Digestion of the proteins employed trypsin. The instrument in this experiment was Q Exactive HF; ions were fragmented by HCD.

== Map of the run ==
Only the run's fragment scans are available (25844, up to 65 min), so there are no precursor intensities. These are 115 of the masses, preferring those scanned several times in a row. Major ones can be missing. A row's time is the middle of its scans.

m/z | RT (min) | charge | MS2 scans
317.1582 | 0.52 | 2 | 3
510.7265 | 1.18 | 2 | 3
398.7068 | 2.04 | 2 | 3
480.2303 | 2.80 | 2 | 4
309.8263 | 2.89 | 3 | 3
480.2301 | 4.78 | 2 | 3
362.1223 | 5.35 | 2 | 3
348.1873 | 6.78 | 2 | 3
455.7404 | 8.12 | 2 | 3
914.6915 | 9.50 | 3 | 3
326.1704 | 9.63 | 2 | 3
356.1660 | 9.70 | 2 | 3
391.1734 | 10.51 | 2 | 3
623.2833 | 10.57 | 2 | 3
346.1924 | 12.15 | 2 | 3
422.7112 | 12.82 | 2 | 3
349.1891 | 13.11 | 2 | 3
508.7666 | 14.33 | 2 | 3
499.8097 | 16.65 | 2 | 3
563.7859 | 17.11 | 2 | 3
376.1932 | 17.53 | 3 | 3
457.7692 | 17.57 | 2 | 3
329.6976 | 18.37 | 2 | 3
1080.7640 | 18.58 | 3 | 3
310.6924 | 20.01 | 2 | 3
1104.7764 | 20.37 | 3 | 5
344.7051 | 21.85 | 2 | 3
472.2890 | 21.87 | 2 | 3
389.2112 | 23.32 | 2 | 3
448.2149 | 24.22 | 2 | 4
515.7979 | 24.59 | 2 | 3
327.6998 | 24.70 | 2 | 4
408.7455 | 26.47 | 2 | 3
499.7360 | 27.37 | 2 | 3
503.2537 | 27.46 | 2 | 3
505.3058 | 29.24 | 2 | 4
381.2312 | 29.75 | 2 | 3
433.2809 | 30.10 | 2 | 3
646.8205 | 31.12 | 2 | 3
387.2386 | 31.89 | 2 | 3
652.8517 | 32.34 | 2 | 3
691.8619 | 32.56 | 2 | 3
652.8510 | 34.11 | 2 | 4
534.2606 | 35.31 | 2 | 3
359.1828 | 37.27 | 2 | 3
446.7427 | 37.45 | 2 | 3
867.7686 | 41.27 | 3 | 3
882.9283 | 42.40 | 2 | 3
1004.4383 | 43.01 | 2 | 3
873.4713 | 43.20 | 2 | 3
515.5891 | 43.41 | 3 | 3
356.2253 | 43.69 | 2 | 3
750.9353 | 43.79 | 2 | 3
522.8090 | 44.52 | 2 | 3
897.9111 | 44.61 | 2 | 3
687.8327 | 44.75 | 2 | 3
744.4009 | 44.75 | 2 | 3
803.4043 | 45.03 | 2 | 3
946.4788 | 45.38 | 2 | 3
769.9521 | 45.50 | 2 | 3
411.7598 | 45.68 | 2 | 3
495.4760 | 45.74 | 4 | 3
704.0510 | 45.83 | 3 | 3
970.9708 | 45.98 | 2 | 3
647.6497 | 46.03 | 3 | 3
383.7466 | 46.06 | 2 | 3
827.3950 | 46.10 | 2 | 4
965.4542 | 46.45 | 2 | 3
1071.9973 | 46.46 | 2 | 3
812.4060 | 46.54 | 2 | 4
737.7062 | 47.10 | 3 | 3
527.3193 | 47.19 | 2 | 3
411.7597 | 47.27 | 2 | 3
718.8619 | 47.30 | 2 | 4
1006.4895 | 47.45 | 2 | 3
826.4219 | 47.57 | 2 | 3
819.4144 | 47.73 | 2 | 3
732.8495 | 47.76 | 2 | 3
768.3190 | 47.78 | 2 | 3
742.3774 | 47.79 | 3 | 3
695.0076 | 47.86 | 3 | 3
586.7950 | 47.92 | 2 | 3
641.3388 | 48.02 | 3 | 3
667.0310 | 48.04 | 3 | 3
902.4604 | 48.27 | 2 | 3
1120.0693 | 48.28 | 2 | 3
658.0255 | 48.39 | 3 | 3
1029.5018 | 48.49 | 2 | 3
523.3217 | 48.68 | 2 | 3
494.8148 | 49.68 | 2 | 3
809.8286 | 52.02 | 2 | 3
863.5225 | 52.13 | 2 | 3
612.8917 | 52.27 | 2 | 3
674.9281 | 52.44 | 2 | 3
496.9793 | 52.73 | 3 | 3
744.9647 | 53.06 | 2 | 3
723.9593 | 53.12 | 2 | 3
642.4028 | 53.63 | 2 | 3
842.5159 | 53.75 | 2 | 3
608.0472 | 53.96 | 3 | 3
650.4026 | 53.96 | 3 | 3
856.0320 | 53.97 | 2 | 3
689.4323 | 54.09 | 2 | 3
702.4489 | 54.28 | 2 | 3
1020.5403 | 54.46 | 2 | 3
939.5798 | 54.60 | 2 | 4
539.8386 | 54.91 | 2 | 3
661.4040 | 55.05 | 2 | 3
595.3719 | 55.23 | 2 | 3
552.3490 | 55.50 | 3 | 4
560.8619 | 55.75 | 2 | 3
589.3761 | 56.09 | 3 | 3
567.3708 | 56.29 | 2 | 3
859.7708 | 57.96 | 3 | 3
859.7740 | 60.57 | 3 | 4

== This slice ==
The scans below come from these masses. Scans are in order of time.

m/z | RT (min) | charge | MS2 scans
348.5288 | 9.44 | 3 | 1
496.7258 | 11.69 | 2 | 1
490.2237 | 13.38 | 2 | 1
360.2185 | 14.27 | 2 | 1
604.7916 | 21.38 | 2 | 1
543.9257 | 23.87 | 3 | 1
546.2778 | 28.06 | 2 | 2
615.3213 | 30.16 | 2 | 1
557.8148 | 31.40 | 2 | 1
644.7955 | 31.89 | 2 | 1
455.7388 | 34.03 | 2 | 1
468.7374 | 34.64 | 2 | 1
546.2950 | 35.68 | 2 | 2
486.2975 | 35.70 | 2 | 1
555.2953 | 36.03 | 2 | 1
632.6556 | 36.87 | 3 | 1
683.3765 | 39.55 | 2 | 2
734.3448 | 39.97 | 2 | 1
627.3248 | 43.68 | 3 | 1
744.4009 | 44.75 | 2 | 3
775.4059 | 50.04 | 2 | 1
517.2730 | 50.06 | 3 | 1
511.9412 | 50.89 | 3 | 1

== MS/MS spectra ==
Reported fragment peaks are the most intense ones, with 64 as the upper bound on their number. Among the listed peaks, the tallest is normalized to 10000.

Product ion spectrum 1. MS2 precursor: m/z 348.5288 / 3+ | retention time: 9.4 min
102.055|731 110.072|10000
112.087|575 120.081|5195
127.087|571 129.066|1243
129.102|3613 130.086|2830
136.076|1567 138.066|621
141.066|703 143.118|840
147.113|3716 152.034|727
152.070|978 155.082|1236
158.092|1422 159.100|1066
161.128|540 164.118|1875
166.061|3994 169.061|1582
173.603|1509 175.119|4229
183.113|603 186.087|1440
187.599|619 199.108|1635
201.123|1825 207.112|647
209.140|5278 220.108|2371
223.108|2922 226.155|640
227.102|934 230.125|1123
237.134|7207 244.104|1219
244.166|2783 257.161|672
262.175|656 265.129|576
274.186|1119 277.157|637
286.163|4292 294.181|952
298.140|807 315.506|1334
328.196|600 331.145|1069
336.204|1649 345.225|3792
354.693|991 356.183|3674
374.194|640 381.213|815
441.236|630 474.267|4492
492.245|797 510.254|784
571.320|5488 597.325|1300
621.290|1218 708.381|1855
Peak labels: 175.119 y1 +R, 274.186 y2 +V, 345.225 y3 +A, 474.267 y4 +E, 571.320 y5 +P, 286.163 y5^2, 708.381 y6 +H, 354.693 y6^2, 315.506 y8^3 +HV, 237.134 b2 +VH, 336.204 b3 +V, 158.092 y1-NH3, 257.161 y2-NH3, 328.196 y3-NH3, 277.157 y5-H2O^2, 209.140 a2, 199.108 int. PE-CO, 227.102 int. PE, 298.140 int. PEA, 374.194 int. HVH, 102.055 Imm-E, 110.072 Imm-H, 112.087 Imm-R-NH3
Possible identities:
- VHVHPEAVR | confident

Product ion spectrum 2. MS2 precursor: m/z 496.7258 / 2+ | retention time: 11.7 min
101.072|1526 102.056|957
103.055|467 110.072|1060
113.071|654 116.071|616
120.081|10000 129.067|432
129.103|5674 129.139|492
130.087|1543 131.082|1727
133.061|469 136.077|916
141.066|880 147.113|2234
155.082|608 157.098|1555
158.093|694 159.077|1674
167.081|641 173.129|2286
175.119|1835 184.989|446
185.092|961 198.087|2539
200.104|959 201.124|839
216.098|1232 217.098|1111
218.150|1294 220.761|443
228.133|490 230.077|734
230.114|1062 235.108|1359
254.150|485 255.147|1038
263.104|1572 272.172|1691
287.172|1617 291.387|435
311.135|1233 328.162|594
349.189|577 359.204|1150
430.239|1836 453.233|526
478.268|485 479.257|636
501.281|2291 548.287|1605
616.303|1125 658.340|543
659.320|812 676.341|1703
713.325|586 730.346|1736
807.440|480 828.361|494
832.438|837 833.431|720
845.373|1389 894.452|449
Peak labels: 175.119 y1 +R, 272.172 y2 +P, 359.204 y3 +S, 430.239 y4 +A, 501.281 y5 +A, 616.303 y6 +D, 730.346 y7 +N, 845.373 y8 +D, 263.104 b2 +FD, 158.093 y1-NH3, 255.147 y2-NH3, 713.325 y7-NH3, 828.361 y8-NH3, 235.108 a2, 230.114 int. AAS, 120.081 Imm-F
Possible identities:
- FDNDAASPR | confident

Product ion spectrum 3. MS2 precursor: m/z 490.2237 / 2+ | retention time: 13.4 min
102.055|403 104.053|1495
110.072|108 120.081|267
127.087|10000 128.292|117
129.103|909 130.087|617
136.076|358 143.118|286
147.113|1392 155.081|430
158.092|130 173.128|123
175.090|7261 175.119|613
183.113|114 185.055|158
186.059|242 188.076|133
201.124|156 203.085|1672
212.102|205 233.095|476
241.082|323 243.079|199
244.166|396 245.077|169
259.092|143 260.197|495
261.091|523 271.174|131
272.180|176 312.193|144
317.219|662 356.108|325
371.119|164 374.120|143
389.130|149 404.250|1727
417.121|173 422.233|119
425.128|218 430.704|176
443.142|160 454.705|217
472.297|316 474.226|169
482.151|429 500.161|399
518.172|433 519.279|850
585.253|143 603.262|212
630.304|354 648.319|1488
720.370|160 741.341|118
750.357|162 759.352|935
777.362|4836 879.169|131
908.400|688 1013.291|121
Peak labels: 147.113 y1 +K, 260.197 y2 +I, 317.219 y3 +G, 404.250 y4 +S, 519.279 y5 +D, 648.319 y6 +E, 777.362 y7 +E, 908.400 y8 +M, 454.705 y8^2, 203.085 b2 +AM, 129.103 y1-H2O, 130.087 y1-NH3, 630.304 y6-H2O, 759.352 y7-H2O, 175.090 a2, 233.095 int. ME-CO, 241.082 int. EE-H2O, 243.079 int. ME-H2O, 245.077 int. ED, 259.092 int. EE, 261.091 int. ME, 356.108 int. EED-H2O, 374.120 int. EED, 389.130 int. EDSG, 102.055 Imm-E, 104.053 Imm-M
Possible identities:
- AMEEDSGIK | confident

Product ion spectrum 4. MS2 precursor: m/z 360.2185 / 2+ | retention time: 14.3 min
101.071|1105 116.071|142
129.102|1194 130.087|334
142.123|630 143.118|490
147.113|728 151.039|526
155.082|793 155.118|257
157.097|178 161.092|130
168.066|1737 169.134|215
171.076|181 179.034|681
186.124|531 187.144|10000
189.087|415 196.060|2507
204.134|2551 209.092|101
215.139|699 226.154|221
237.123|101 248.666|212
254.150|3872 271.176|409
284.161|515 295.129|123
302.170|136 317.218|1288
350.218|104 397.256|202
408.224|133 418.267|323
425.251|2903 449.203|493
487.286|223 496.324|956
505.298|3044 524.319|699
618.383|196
Peak labels: 147.113 y1 +K, 204.134 y2 +G, 317.218 y3 +L, 418.267 y4 +T, 505.298 y5 +S, 618.383 y6 +I, 215.139 b2 +TI, 302.170 b3 +S, 129.102 y1-H2O, 130.087 y1-NH3, 186.124 y2-H2O, 487.286 y5-H2O, 284.161 b3-H2O, 187.144 a2, 161.092 int. ST-CO, 171.076 int. ST-H2O, 189.087 int. ST
Possible identities:
- TISTLGK | confident

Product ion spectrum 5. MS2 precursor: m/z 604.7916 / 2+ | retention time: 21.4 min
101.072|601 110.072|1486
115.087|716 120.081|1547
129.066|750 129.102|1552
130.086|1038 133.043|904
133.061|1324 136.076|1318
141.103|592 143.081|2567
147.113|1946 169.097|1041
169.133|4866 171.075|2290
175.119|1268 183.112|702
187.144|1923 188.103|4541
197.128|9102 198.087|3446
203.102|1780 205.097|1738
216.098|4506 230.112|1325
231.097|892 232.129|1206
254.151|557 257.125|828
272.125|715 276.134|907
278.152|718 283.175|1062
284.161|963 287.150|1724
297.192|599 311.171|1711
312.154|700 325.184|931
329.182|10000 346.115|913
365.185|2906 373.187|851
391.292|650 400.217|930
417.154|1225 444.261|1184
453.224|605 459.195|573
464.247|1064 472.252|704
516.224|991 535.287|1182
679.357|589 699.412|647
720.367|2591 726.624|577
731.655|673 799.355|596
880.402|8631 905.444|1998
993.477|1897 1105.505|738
Peak labels: 147.113 y1 +K, 278.152 y2 +M, 365.185 y3 +S, 464.247 y4 +V, 535.287 y5 +A, 720.367 y7 +GQ, 880.402 y8 +C(cam), 993.477 y9 +I, 216.098 b2 +NT, 329.182 b3 +I, 129.102 y1-H2O, 130.086 y1-NH3, 198.087 b2-H2O, 311.171 b3-H2O, 312.154 b3-NH3, 188.103 a2, 257.125 int. GQA, 346.115 int. C(cam)GQ, 417.154 int. C(cam)GQA, 101.072 Imm-Q, 133.043 Imm-C(cam)
Possible identities:
- NTIC(cam)GQAVSMK | confident

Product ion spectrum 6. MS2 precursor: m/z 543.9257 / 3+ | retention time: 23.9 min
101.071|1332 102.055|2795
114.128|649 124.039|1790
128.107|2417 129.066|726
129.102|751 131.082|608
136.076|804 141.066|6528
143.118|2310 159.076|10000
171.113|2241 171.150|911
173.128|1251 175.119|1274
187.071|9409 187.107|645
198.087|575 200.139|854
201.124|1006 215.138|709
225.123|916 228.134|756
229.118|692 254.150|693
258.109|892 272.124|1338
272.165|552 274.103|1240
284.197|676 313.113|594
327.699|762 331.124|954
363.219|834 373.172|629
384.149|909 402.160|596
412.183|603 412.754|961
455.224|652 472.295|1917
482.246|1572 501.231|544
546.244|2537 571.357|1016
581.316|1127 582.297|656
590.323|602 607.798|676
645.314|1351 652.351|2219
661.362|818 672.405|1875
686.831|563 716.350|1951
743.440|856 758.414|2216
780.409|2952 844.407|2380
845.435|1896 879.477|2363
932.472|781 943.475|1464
Peak labels: 175.119 y1 +R, 546.244 y4 +SHM(ox), 645.314 y5 +V, 716.350 y6 +A, 844.407 y7 +Q, 943.475 y8 +V, 607.798 y11^2 +GDV, 686.831 y13^2 +GT, 187.071 b2 +GE, 258.109 b3 +A, 482.246 y4-CH4SO, 581.316 y5-CH4SO, 652.351 y6-CH4SO, 780.409 y7-CH4SO, 879.477 y8-CH4SO, 159.076 a2, 272.124 int. GDV, 274.103 int. TGD, 331.124 int. GTGD, 373.172 int. TGDV, 101.071 Imm-Q, 102.055 Imm-E
Possible identities:
- GEAGTGDVVQAVSHM(ox)R | confident

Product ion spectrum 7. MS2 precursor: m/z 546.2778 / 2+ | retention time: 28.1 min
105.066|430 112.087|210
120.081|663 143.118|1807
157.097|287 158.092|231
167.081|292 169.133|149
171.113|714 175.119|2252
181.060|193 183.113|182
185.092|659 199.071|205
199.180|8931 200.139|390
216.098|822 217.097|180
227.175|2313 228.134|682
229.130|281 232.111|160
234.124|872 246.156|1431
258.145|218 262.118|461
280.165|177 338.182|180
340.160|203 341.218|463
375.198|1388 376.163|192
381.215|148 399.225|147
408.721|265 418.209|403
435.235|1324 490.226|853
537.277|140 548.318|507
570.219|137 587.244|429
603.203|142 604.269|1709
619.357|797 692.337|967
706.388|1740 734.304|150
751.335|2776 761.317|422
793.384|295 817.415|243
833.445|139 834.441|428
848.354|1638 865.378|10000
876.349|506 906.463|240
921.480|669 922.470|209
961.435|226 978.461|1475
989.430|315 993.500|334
Peak labels: 175.119 y1 +R, 246.156 y2 +A, 375.198 y3 +E, 490.226 y4 +D, 604.269 y5 +N, 751.335 y6 +F, 865.378 y7 +N, 978.461 y8 +I, 227.175 b2 +II, 341.218 b3 +N, 158.092 y1-NH3, 229.130 y2-NH3, 587.244 y5-NH3, 734.304 y6-NH3, 848.354 y7-NH3, 961.435 y8-NH3, 199.180 a2, 537.277 parent-H2O^2, 200.139 int. IN-CO, 228.134 int. IN, 234.124 int. NF-CO, 262.118 int. NF, 376.163 int. NFN, 112.087 Imm-R-NH3, 120.081 Imm-F
Possible identities:
- IINFNDEAR | confident

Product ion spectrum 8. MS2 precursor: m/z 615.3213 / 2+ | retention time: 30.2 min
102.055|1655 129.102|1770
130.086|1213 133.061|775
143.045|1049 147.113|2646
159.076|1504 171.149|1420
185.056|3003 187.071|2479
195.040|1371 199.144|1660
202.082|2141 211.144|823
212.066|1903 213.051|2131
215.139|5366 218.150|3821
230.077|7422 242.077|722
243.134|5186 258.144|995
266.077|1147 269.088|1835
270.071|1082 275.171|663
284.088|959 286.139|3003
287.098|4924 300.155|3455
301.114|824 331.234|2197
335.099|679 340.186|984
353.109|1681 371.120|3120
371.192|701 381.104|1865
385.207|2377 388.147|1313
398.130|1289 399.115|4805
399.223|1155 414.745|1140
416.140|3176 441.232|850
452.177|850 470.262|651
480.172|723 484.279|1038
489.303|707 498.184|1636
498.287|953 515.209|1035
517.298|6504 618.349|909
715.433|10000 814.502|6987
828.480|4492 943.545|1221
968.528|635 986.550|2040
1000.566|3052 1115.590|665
Peak labels: 147.113 y1 +K, 218.150 y2 +A, 331.234 y3 +I, 517.298 y5 +GE, 715.433 y7 +VV, 814.502 y8 +V, 943.545 y9 +E, 1000.566 y10 +G, 230.077 b2 +DN, 287.098 b3 +G, 416.140 b4 +E, 515.209 b5 +V, 129.102 y1-H2O, 130.086 y1-NH3, 212.066 b2-H2O, 213.051 b2-NH3, 269.088 b3-H2O, 270.071 b3-NH3, 398.130 b4-H2O, 399.115 b4-NH3, 498.184 b5-NH3, 202.082 a2, 388.147 a4, 159.076 int. GE-CO, 171.149 int. VV-CO, 187.071 int. GE, 199.144 int. VV, 286.139 int. GEV, 301.114 int. NGE, 371.192 int. GEIA, 385.207 int. GEVV, 399.223 int. VGEI, 102.055 Imm-E
Possible identities:
- DNGEVVVGEIAK | confident
Likely interfering peptide: IEGTPLETIQK (2+), giving 243.134 b2, 275.171 y2, 300.155 b3, 489.303 y4, 618.349 y5, 828.480 y7, 986.550 y9, 1115.590 y10

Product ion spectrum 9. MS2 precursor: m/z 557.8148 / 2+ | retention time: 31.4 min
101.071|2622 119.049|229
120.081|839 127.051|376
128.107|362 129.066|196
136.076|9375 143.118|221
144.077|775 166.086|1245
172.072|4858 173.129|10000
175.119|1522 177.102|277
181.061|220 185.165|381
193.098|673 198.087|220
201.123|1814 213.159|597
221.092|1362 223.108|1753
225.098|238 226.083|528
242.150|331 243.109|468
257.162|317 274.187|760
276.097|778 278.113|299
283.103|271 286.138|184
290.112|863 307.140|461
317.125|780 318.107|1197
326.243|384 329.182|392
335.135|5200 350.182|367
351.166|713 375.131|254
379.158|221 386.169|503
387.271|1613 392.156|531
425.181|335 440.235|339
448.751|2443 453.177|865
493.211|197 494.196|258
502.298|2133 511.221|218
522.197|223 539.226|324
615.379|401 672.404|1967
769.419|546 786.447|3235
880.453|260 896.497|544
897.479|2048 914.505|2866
Peak labels: 175.119 y1 +R, 274.187 y2 +V, 387.271 y3 +I, 502.298 y4 +D, 615.379 y5 +I, 672.404 y6 +G, 786.447 y7 +N, 914.505 y8 +Q, 201.123 b2 +SI, 329.182 b3 +Q, 257.162 y2-NH3, 769.419 y7-NH3, 896.497 y8-H2O, 897.479 y8-NH3, 448.751 y8-H2O^2, 173.129 a2, 144.077 int. NG-CO, 172.072 int. NG, 185.165 int. IV-CO, 213.159 int. IV, 242.150 int. IQ, 243.109 int. QN, 286.138 int. GID, 101.071 Imm-Q
Possible identities:
- SIQNGIDIVR | confident

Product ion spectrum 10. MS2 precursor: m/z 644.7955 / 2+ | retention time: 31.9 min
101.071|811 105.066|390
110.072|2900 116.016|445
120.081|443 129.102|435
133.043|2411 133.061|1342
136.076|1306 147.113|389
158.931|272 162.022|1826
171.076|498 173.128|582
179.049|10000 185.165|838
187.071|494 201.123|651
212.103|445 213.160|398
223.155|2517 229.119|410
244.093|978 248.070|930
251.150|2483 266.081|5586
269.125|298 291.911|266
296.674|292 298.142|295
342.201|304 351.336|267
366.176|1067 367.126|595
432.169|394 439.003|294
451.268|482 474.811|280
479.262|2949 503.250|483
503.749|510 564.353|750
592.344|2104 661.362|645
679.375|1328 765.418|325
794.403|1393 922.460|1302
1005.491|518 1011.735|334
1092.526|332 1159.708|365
Peak labels: 179.049 y1 +C(cam), 266.081 y2 +S, 367.126 y3 +T, 251.150 b2 +HI, 366.176 b3 +D, 479.262 b4 +L, 592.344 b5 +L, 296.674 b5^2, 679.375 b6 +S, 794.403 b7 +D, 922.460 b8 +Q, 248.070 y2-H2O, 661.362 b6-H2O, 1005.491 b9-H2O, 503.250 b9-H2O^2, 503.749 b9-NH3^2, 1092.526 b10-H2O, 223.155 a2, 451.268 a4, 564.353 a5, 173.128 int. LS-CO, 201.123 int. LS, 229.119 int. ID, 244.093 int. DQ, 342.201 int. IDL, 432.169 int. SDQT, 101.071 Imm-Q, 110.072 Imm-H, 133.043 Imm-C(cam)
Possible identities:
- HIDLLSDQTSC(cam) | confident

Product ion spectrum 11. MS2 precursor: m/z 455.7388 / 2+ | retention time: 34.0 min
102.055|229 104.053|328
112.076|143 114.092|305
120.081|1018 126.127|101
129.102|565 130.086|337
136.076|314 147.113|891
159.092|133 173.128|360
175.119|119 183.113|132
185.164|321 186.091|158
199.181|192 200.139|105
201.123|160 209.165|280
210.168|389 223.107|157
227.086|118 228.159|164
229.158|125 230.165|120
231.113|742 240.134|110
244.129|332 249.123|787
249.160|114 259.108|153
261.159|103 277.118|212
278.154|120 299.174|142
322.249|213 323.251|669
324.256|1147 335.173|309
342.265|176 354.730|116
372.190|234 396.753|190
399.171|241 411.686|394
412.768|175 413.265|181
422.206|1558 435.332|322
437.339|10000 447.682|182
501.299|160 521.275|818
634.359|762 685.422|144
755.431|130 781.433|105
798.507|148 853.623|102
Peak labels: 147.113 y1 +K, 278.154 y2 +M, 335.173 y3 +G, 422.206 y4 +S, 521.275 y5 +V, 634.359 y6 +L, 781.433 y7 +F, 277.118 b2 +EF, 129.102 y1-H2O, 130.086 y1-NH3, 259.108 b2-H2O, 372.190 b3-H2O, 102.055 a1, 249.123 a2, 244.129 int. VSG, 104.053 Imm-M, 120.081 Imm-F
Possible identities:
- EFLVSGMK | confident

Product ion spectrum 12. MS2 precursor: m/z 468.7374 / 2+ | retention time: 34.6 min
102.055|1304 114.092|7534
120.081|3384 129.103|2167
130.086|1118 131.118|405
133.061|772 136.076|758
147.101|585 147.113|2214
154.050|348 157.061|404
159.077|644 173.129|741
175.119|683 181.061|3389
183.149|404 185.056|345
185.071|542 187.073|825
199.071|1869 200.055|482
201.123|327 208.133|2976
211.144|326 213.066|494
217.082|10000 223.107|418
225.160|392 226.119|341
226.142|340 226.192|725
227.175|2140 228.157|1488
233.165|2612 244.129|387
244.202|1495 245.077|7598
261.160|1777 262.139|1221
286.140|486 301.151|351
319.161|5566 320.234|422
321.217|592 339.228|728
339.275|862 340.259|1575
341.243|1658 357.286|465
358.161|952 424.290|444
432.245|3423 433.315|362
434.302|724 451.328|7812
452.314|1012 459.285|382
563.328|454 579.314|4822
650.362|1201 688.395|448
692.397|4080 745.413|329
Peak labels: 147.113 y1 +K, 262.139 y2 +D, 319.161 y3 +G, 432.245 y4 +L, 579.314 y5 +F, 692.397 y6 +L, 245.077 b2 +DE, 358.161 b3 +L, 129.103 y1-H2O, 130.086 y1-NH3, 244.129 y2-H2O, 301.151 y3-H2O, 217.082 a2, 233.165 int. LF-CO, 261.160 int. LF, 286.140 int. LGD, 102.055 Imm-E, 120.081 Imm-F
Possible identities:
- DELFLGDK | confident

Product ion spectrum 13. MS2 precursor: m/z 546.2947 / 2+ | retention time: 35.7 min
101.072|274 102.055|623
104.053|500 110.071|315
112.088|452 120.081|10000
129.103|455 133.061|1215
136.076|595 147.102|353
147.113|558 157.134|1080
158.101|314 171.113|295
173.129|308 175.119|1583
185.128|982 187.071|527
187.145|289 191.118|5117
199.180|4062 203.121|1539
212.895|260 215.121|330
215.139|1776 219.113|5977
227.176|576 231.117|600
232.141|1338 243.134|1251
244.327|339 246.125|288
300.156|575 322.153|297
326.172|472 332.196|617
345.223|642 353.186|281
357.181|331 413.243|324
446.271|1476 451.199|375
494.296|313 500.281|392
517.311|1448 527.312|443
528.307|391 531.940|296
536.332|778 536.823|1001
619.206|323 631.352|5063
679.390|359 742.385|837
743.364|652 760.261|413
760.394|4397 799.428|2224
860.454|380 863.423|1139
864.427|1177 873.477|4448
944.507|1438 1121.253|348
Peak labels: 175.119 y1 +R, 232.141 y2 +G, 345.223 y3 +L, 446.271 y4 +T, 517.311 y5 +A, 631.352 y6 +N, 760.394 y7 +E, 873.477 y8 +L, 944.507 y9 +A, 219.113 b2 +FA, 332.196 b3 +L, 860.454 b8, 500.281 y5-NH3, 742.385 y7-H2O, 743.364 y7-NH3, 191.118 a2, 157.134 int. AL-CO, 171.113 int. LG, 185.128 int. AL, 187.145 int. TL-CO, 215.139 int. TL, 243.134 int. LE, 102.055 Imm-E, 112.088 Imm-R-NH3, 120.081 Imm-F
Possible identities:
- FALENATLGR | confident

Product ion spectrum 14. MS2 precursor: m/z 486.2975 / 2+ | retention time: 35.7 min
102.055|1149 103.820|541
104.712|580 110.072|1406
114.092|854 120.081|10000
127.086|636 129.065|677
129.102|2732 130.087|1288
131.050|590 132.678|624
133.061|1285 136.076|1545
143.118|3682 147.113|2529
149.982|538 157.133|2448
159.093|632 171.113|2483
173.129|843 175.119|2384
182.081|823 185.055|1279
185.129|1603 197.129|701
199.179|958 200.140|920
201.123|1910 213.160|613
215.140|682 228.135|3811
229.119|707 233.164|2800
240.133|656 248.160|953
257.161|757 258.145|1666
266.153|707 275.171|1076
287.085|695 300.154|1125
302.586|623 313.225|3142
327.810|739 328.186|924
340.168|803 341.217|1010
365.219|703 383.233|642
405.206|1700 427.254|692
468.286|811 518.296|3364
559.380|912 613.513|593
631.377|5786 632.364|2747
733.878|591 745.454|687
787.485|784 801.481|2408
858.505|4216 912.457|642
Peak labels: 175.119 y1 +R, 405.206 y3 +TE, 518.296 y4 +I, 631.377 y5 +L, 801.481 y7 +GI, 858.505 y8 +G, 171.113 b2 +LG, 228.135 b3 +G, 341.217 b4 +I, 143.118 a2, 200.140 a3, 313.225 a4, 102.055 Imm-E
Possible identities:
- LGGILITER | confident

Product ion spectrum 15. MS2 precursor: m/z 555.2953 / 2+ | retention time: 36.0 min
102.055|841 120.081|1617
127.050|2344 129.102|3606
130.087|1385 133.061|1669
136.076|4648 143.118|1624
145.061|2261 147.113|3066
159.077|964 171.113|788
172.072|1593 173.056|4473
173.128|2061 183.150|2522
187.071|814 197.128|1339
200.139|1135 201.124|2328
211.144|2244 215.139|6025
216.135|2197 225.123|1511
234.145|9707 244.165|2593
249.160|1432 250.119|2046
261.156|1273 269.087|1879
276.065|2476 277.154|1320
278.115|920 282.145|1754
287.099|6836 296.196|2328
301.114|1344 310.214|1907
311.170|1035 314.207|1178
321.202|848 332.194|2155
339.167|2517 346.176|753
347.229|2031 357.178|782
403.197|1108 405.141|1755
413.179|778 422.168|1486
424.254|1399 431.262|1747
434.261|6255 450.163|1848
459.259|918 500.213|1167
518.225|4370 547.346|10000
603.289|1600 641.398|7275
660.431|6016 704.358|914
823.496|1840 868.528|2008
Peak labels: 147.113 y1 +K, 234.145 y2 +S, 347.229 y3 +I, 434.261 y4 +S, 547.346 y5 +I, 660.431 y6 +I, 823.496 y7 +Y, 173.056 b2 +DG, 287.099 b3 +N, 450.163 b4 +Y, 129.102 y1-H2O, 130.087 y1-NH3, 216.135 y2-H2O, 269.087 b3-H2O, 145.061 a2, 422.168 a4, 172.072 int. GN, 173.128 int. IS-CO, 201.124 int. IS, 249.160 int. YI-CO, 250.119 int. NY-CO, 277.154 int. YI, 278.115 int. NY, 296.196 int. IIS-H2O, 314.207 int. IIS, 136.076 Imm-Y
Possible identities:
- DGNYIISISK | confident

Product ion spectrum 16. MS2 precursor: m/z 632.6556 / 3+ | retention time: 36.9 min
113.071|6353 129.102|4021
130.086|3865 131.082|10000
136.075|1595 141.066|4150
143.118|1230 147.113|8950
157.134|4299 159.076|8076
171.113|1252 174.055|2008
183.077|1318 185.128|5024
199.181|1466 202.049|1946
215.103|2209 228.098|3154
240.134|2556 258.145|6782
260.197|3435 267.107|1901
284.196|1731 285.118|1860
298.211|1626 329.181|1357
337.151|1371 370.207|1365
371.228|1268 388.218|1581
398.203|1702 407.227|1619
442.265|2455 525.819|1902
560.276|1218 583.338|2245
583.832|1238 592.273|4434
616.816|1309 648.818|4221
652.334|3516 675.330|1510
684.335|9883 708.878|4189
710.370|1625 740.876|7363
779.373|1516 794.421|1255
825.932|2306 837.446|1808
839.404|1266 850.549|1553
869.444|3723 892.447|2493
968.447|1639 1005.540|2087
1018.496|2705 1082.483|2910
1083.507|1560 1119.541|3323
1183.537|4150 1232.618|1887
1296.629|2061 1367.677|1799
Peak labels: 147.113 y1 +K, 407.227 y3 +PY, 710.370 y5 +M(ox)R, 839.404 y6 +E, 968.447 y7 +E, 1082.483 y8 +N, 1183.537 y9 +T, 592.273 y9^2, 1296.629 y10 +L, 648.818 y10^2, 1367.677 y11 +A, 684.335 y11^2, 740.876 y12^2 +L, 825.932 y14^2 +GL, 869.444 y15^2 +S, 159.076 b2 +GT, 129.102 y1-H2O, 130.086 y1-NH3, 1018.496 y8-CH4SO, 1119.541 y9-CH4SO, 560.276 y9-CH4SO^2, 1232.618 y10-CH4SO, 616.816 y10-CH4SO^2, 652.334 y11-CH4SO^2, 675.330 y11-H2O^2, 708.878 y12-CH4SO^2, 837.446 y15-CH4SO^2, 141.066 b2-H2O, 228.098 b3-H2O, 285.118 b4-H2O, 398.203 b5-H2O, 131.082 a2, 143.118 int. GL-CO, 157.134 int. LA-CO, 171.113 int. GL, 185.128 int. LA, 240.134 int. SGL-H2O, 258.145 int. SGL, 284.196 int. GLL, 298.211 int. LLA, 329.181 int. LTN, 371.228 int. SGLL, 136.075 Imm-Y
Possible identities:
- GTSGLLALTNEEM(ox)RPYK | confident

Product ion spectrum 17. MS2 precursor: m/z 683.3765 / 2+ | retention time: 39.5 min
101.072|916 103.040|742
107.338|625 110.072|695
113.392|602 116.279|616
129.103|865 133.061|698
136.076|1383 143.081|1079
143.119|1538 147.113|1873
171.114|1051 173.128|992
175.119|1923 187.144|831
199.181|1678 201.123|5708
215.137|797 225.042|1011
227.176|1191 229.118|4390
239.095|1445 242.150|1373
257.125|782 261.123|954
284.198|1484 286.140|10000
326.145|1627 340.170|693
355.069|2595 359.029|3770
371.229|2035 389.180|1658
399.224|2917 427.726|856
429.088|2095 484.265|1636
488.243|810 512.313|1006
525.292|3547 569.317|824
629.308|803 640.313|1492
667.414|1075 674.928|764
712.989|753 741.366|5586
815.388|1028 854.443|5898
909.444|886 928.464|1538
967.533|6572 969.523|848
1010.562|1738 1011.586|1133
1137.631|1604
Peak labels: 175.119 y1 +R, 525.292 y4 +HNV, 640.313 y5 +D, 741.366 y6 +T, 854.443 y7 +I, 427.726 y7^2, 967.533 y8 +L, 484.265 y8^2, 1137.631 y10 +GI, 569.317 y10^2, 229.118 b2 +DL, 286.140 b3 +G, 399.224 b4 +I, 512.313 b5 +L, 201.123 a2, 371.229 a4, 143.119 int. LG-CO, 171.114 int. LG, 187.144 int. IT-CO, 199.181 int. IL-CO, 215.137 int. IT, 227.176 int. IL, 284.198 int. LGI, 110.072 Imm-H
Possible identities:
- DLGILITDHNVR | confident

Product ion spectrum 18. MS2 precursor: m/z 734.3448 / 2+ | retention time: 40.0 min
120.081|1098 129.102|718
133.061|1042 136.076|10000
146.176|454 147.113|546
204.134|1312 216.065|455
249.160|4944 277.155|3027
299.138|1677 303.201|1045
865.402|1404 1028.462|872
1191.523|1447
Peak labels: 147.113 y1 +K, 204.134 y2 +G, 303.201 y3 +V, 865.402 y8, 1028.462 y9 +Y, 1191.523 y10 +Y, 277.155 b2 +IY, 129.102 y1-H2O, 249.160 a2, 120.081 Imm-F, 136.076 Imm-Y
Possible identities:
- IYYYDDGFQVGK | confident

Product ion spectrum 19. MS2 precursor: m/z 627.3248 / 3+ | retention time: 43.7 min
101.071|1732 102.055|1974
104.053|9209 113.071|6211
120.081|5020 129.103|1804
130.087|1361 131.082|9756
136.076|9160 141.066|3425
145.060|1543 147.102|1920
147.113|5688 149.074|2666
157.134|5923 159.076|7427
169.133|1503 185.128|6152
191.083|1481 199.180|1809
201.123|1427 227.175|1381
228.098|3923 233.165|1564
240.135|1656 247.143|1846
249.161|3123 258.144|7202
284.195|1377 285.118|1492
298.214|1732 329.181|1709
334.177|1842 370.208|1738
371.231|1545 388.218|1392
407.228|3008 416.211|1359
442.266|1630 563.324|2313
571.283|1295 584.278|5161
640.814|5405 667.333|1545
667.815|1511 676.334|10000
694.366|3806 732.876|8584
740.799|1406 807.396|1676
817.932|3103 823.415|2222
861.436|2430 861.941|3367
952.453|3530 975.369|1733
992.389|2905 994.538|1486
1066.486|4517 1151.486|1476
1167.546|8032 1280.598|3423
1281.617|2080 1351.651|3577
Against scan 16, this peptide measures about 15.99 Da lighter. The peaks in common include scan 16's b2, y1 and y3. Shifted by that mass: that scan's y5 to 694.366, y6 to 823.415, y7 to 952.453, y8 to 1066.486, y9 to 1167.546.
Peak labels: 147.113 y1 +K, 407.228 y3 +PY, 563.324 y4 +R, 694.366 y5 +M, 823.415 y6 +E, 952.453 y7 +E, 1066.486 y8 +N, 1167.546 y9 +T, 584.278 y9^2, 640.814 y10^2 +L, 1351.651 y11 +A, 676.334 y11^2, 732.876 y12^2 +L, 817.932 y14^2 +GL, 861.436 y15^2 +S, 159.076 b2 +GT, 416.211 b5 +SGL, 129.103 y1-H2O, 130.087 y1-NH3, 667.333 y11-H2O^2, 667.815 y11-NH3^2, 141.066 b2-H2O, 228.098 b3-H2O, 285.118 b4-H2O, 131.082 a2, 388.218 a5, 145.060 int. SG, 157.134 int. LA-CO, 185.128 int. LA, 199.180 int. LL-CO, 227.175 int. LL, 240.135 int. SGL-H2O, 258.144 int. SGL, 284.195 int. GLL, 329.181 int. LTN, 371.231 int. SGLL, 102.055 Imm-E, 104.053 Imm-M, 136.076 Imm-Y, 861.941 y15^2 M+1
Possible identities:
- GTSGLLALTNEEMRPYK | confident

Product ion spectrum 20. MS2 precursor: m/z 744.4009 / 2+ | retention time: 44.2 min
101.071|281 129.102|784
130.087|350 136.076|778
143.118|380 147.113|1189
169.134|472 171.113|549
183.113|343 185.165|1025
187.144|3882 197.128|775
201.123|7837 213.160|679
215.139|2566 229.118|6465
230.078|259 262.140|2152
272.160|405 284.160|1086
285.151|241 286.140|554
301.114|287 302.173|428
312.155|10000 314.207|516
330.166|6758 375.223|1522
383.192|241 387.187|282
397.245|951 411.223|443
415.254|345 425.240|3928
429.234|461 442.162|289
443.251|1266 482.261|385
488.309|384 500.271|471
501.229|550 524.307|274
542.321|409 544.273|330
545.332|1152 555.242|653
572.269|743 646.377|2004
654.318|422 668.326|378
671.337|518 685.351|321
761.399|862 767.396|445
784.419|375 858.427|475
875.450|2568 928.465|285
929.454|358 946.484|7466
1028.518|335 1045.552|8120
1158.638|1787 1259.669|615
Peak labels: 147.113 y1 +K, 262.140 y2 +D, 375.223 y3 +I, 488.309 y4 +L, 545.332 y5 +G, 646.377 y6 +T, 761.399 y7 +D, 875.450 y8 +N, 946.484 y9 +A, 1045.552 y10 +V, 1158.638 y11 +I, 229.118 b2 +DL, 330.166 b3 +T, 443.251 b4 +I, 542.321 b5 +V, 129.102 y1-H2O, 130.087 y1-NH3, 858.427 y8-NH3, 928.465 y9-H2O, 929.454 y9-NH3, 1028.518 y10-NH3, 312.155 b3-H2O, 425.240 b4-H2O, 524.307 b5-H2O, 201.123 a2, 302.173 a3, 415.254 a4, 143.118 int. VA-CO, 171.113 int. VA, 185.165 int. IV-CO, 187.144 int. LT-CO, 197.128 int. LT-H2O, 213.160 int. IV, 215.139 int. LT, 230.078 int. ND, 272.160 int. TGL, 301.114 int. AND, 314.207 int. TIV, 387.187 int. DTGL
Possible identities:
- DLTIVANDTGLIDK | confident

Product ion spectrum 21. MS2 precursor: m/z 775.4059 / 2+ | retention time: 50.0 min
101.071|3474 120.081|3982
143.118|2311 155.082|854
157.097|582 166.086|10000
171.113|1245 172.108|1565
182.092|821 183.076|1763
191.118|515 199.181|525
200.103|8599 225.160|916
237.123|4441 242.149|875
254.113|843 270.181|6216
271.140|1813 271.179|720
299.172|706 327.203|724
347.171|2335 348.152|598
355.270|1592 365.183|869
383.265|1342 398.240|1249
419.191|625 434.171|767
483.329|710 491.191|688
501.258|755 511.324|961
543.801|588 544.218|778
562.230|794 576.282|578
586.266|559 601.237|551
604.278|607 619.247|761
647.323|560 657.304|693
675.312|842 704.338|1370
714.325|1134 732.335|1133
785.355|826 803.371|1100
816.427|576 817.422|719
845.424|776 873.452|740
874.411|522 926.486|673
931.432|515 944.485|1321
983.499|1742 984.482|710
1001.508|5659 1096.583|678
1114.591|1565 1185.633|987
Peak labels: 166.086 y1 +F, 237.123 y2 +A, 365.183 y3 +Q, 157.097 b2 +VG, 270.181 b3 +I, 383.265 b4 +I, 511.324 b6 +GA, 816.427 b9 +GTM(ox), 873.452 b10 +G, 944.485 b11 +A, 1001.508 b12 +G, 1114.591 b13 +I, 1185.633 b14 +A, 347.171 y3-H2O, 348.152 y3-NH3, 419.191 y4-NH3, 817.422 y9-CH4SO, 983.499 b12-H2O, 1096.583 b13-H2O, 355.270 a4, 483.329 a6, 143.118 int. GI-CO, 171.113 int. GI, 172.108 int. AQ-CO, 200.103 int. AQ, 242.149 int. IGA, 271.140 int. AQA, 299.172 int. IGAG, 101.071 Imm-Q, 120.081 Imm-F
Possible identities:
- VGIIGAGTM(ox)GAGIAQAF | confident

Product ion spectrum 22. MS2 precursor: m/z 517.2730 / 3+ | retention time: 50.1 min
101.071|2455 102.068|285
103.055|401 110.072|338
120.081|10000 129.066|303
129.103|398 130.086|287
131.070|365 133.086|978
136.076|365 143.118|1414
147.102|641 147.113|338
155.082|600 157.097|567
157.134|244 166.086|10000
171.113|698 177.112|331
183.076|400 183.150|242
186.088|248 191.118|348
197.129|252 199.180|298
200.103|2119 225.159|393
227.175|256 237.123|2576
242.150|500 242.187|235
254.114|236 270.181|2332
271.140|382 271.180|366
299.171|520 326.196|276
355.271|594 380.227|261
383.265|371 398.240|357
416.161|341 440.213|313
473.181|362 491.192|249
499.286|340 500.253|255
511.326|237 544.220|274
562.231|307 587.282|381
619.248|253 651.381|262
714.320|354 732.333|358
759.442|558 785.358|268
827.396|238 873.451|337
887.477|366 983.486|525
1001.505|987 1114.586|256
Same neutral mass as scan 21, in a different charge state and at about the same time. Shared peaks include that scan's b3, b4, b6, b10, b12, b13, y1 and y2.
Peak labels: 166.086 y1 +F, 237.123 y2 +A, 157.097 b2 +VG, 270.181 b3 +I, 383.265 b4 +I, 511.326 b6 +GA, 873.451 b10, 1001.505 b12 +AG, 1114.586 b13 +I, 651.381 b8-H2O, 129.103 a2, 242.187 a3, 355.271 a4, 129.066 int. GA, 143.118 int. GI-CO, 171.113 int. GI, 186.088 int. GAG, 199.180 int. II-CO, 200.103 int. AQ, 227.175 int. II, 242.150 int. IGA, 271.140 int. AQA, 299.171 int. IGAG, 101.071 Imm-Q, 120.081 Imm-F
Possible identities:
- VGIIGAGTM(ox)GAGIAQAF | confident

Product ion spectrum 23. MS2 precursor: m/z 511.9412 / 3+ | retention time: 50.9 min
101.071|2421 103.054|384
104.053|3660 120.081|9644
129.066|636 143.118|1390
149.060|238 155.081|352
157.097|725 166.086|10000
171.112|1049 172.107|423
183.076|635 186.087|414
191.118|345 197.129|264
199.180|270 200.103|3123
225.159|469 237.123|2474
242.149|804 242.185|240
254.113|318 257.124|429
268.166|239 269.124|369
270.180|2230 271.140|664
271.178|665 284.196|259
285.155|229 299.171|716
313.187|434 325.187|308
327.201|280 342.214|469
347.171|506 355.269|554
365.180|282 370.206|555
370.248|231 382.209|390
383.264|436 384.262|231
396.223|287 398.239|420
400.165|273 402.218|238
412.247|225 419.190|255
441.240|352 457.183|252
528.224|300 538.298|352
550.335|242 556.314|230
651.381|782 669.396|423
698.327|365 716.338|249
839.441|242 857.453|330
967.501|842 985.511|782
Compared with scan 22, the neutral mass is about 16.00 Da lighter. The peaks in common include that scan's b2, b3, b4, y1 and y2. Moved by the same mass: that scan's b10 to 857.453, b12 to 985.511.
Peak labels: 166.086 y1 +F, 237.123 y2 +A, 365.180 y3 +Q, 157.097 b2 +VG, 270.180 b3 +I, 383.264 b4 +I, 669.396 b8, 857.453 b10 +MG, 985.511 b12 +AG, 347.171 y3-H2O, 419.190 y4-NH3, 550.335 b7-H2O, 651.381 b8-H2O, 839.441 b10-H2O, 967.501 b12-H2O, 242.185 a3, 355.269 a4, 129.066 int. GA, 143.118 int. GI-CO, 171.112 int. GI, 172.107 int. AQ-CO, 186.087 int. GAG, 200.103 int. AQ, 242.149 int. IGA, 271.140 int. AQA, 284.196 int. GII, 299.171 int. IGAG, 313.187 int. IAQ, 370.206 int. GIAQ, 101.071 Imm-Q, 104.053 Imm-M, 120.081 Imm-F
Possible identities:
- VGIIGAGTMGAGIAQAF | confident

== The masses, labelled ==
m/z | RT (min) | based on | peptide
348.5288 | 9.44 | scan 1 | VHVHPEAVR
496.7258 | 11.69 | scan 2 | FDNDAASPR
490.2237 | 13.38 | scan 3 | AMEEDSGIK
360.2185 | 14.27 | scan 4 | TISTLGK
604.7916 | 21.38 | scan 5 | NTIC(cam)GQAVSMK
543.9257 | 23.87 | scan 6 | GEAGTGDVVQAVSHM(ox)R
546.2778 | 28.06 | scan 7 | IINFNDEAR
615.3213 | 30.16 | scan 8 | DNGEVVVGEIAK
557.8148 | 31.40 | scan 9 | SIQNGIDIVR
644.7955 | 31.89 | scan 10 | HIDLLSDQTSC(cam)
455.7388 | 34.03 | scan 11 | EFLVSGMK
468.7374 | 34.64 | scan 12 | DELFLGDK
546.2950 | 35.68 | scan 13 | FALENATLGR
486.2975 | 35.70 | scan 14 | LGGILITER
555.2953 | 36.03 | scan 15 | DGNYIISISK
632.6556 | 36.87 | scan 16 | GTSGLLALTNEEM(ox)RPYK
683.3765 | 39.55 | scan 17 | DLGILITDHNVR
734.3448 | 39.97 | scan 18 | IYYYDDGFQVGK
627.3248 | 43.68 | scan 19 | GTSGLLALTNEEMRPYK
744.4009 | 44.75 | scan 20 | DLTIVANDTGLIDK
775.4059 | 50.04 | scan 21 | VGIIGAGTM(ox)GAGIAQAF
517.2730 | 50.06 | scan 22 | VGIIGAGTM(ox)GAGIAQAF
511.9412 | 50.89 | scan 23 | VGIIGAGTMGAGIAQAF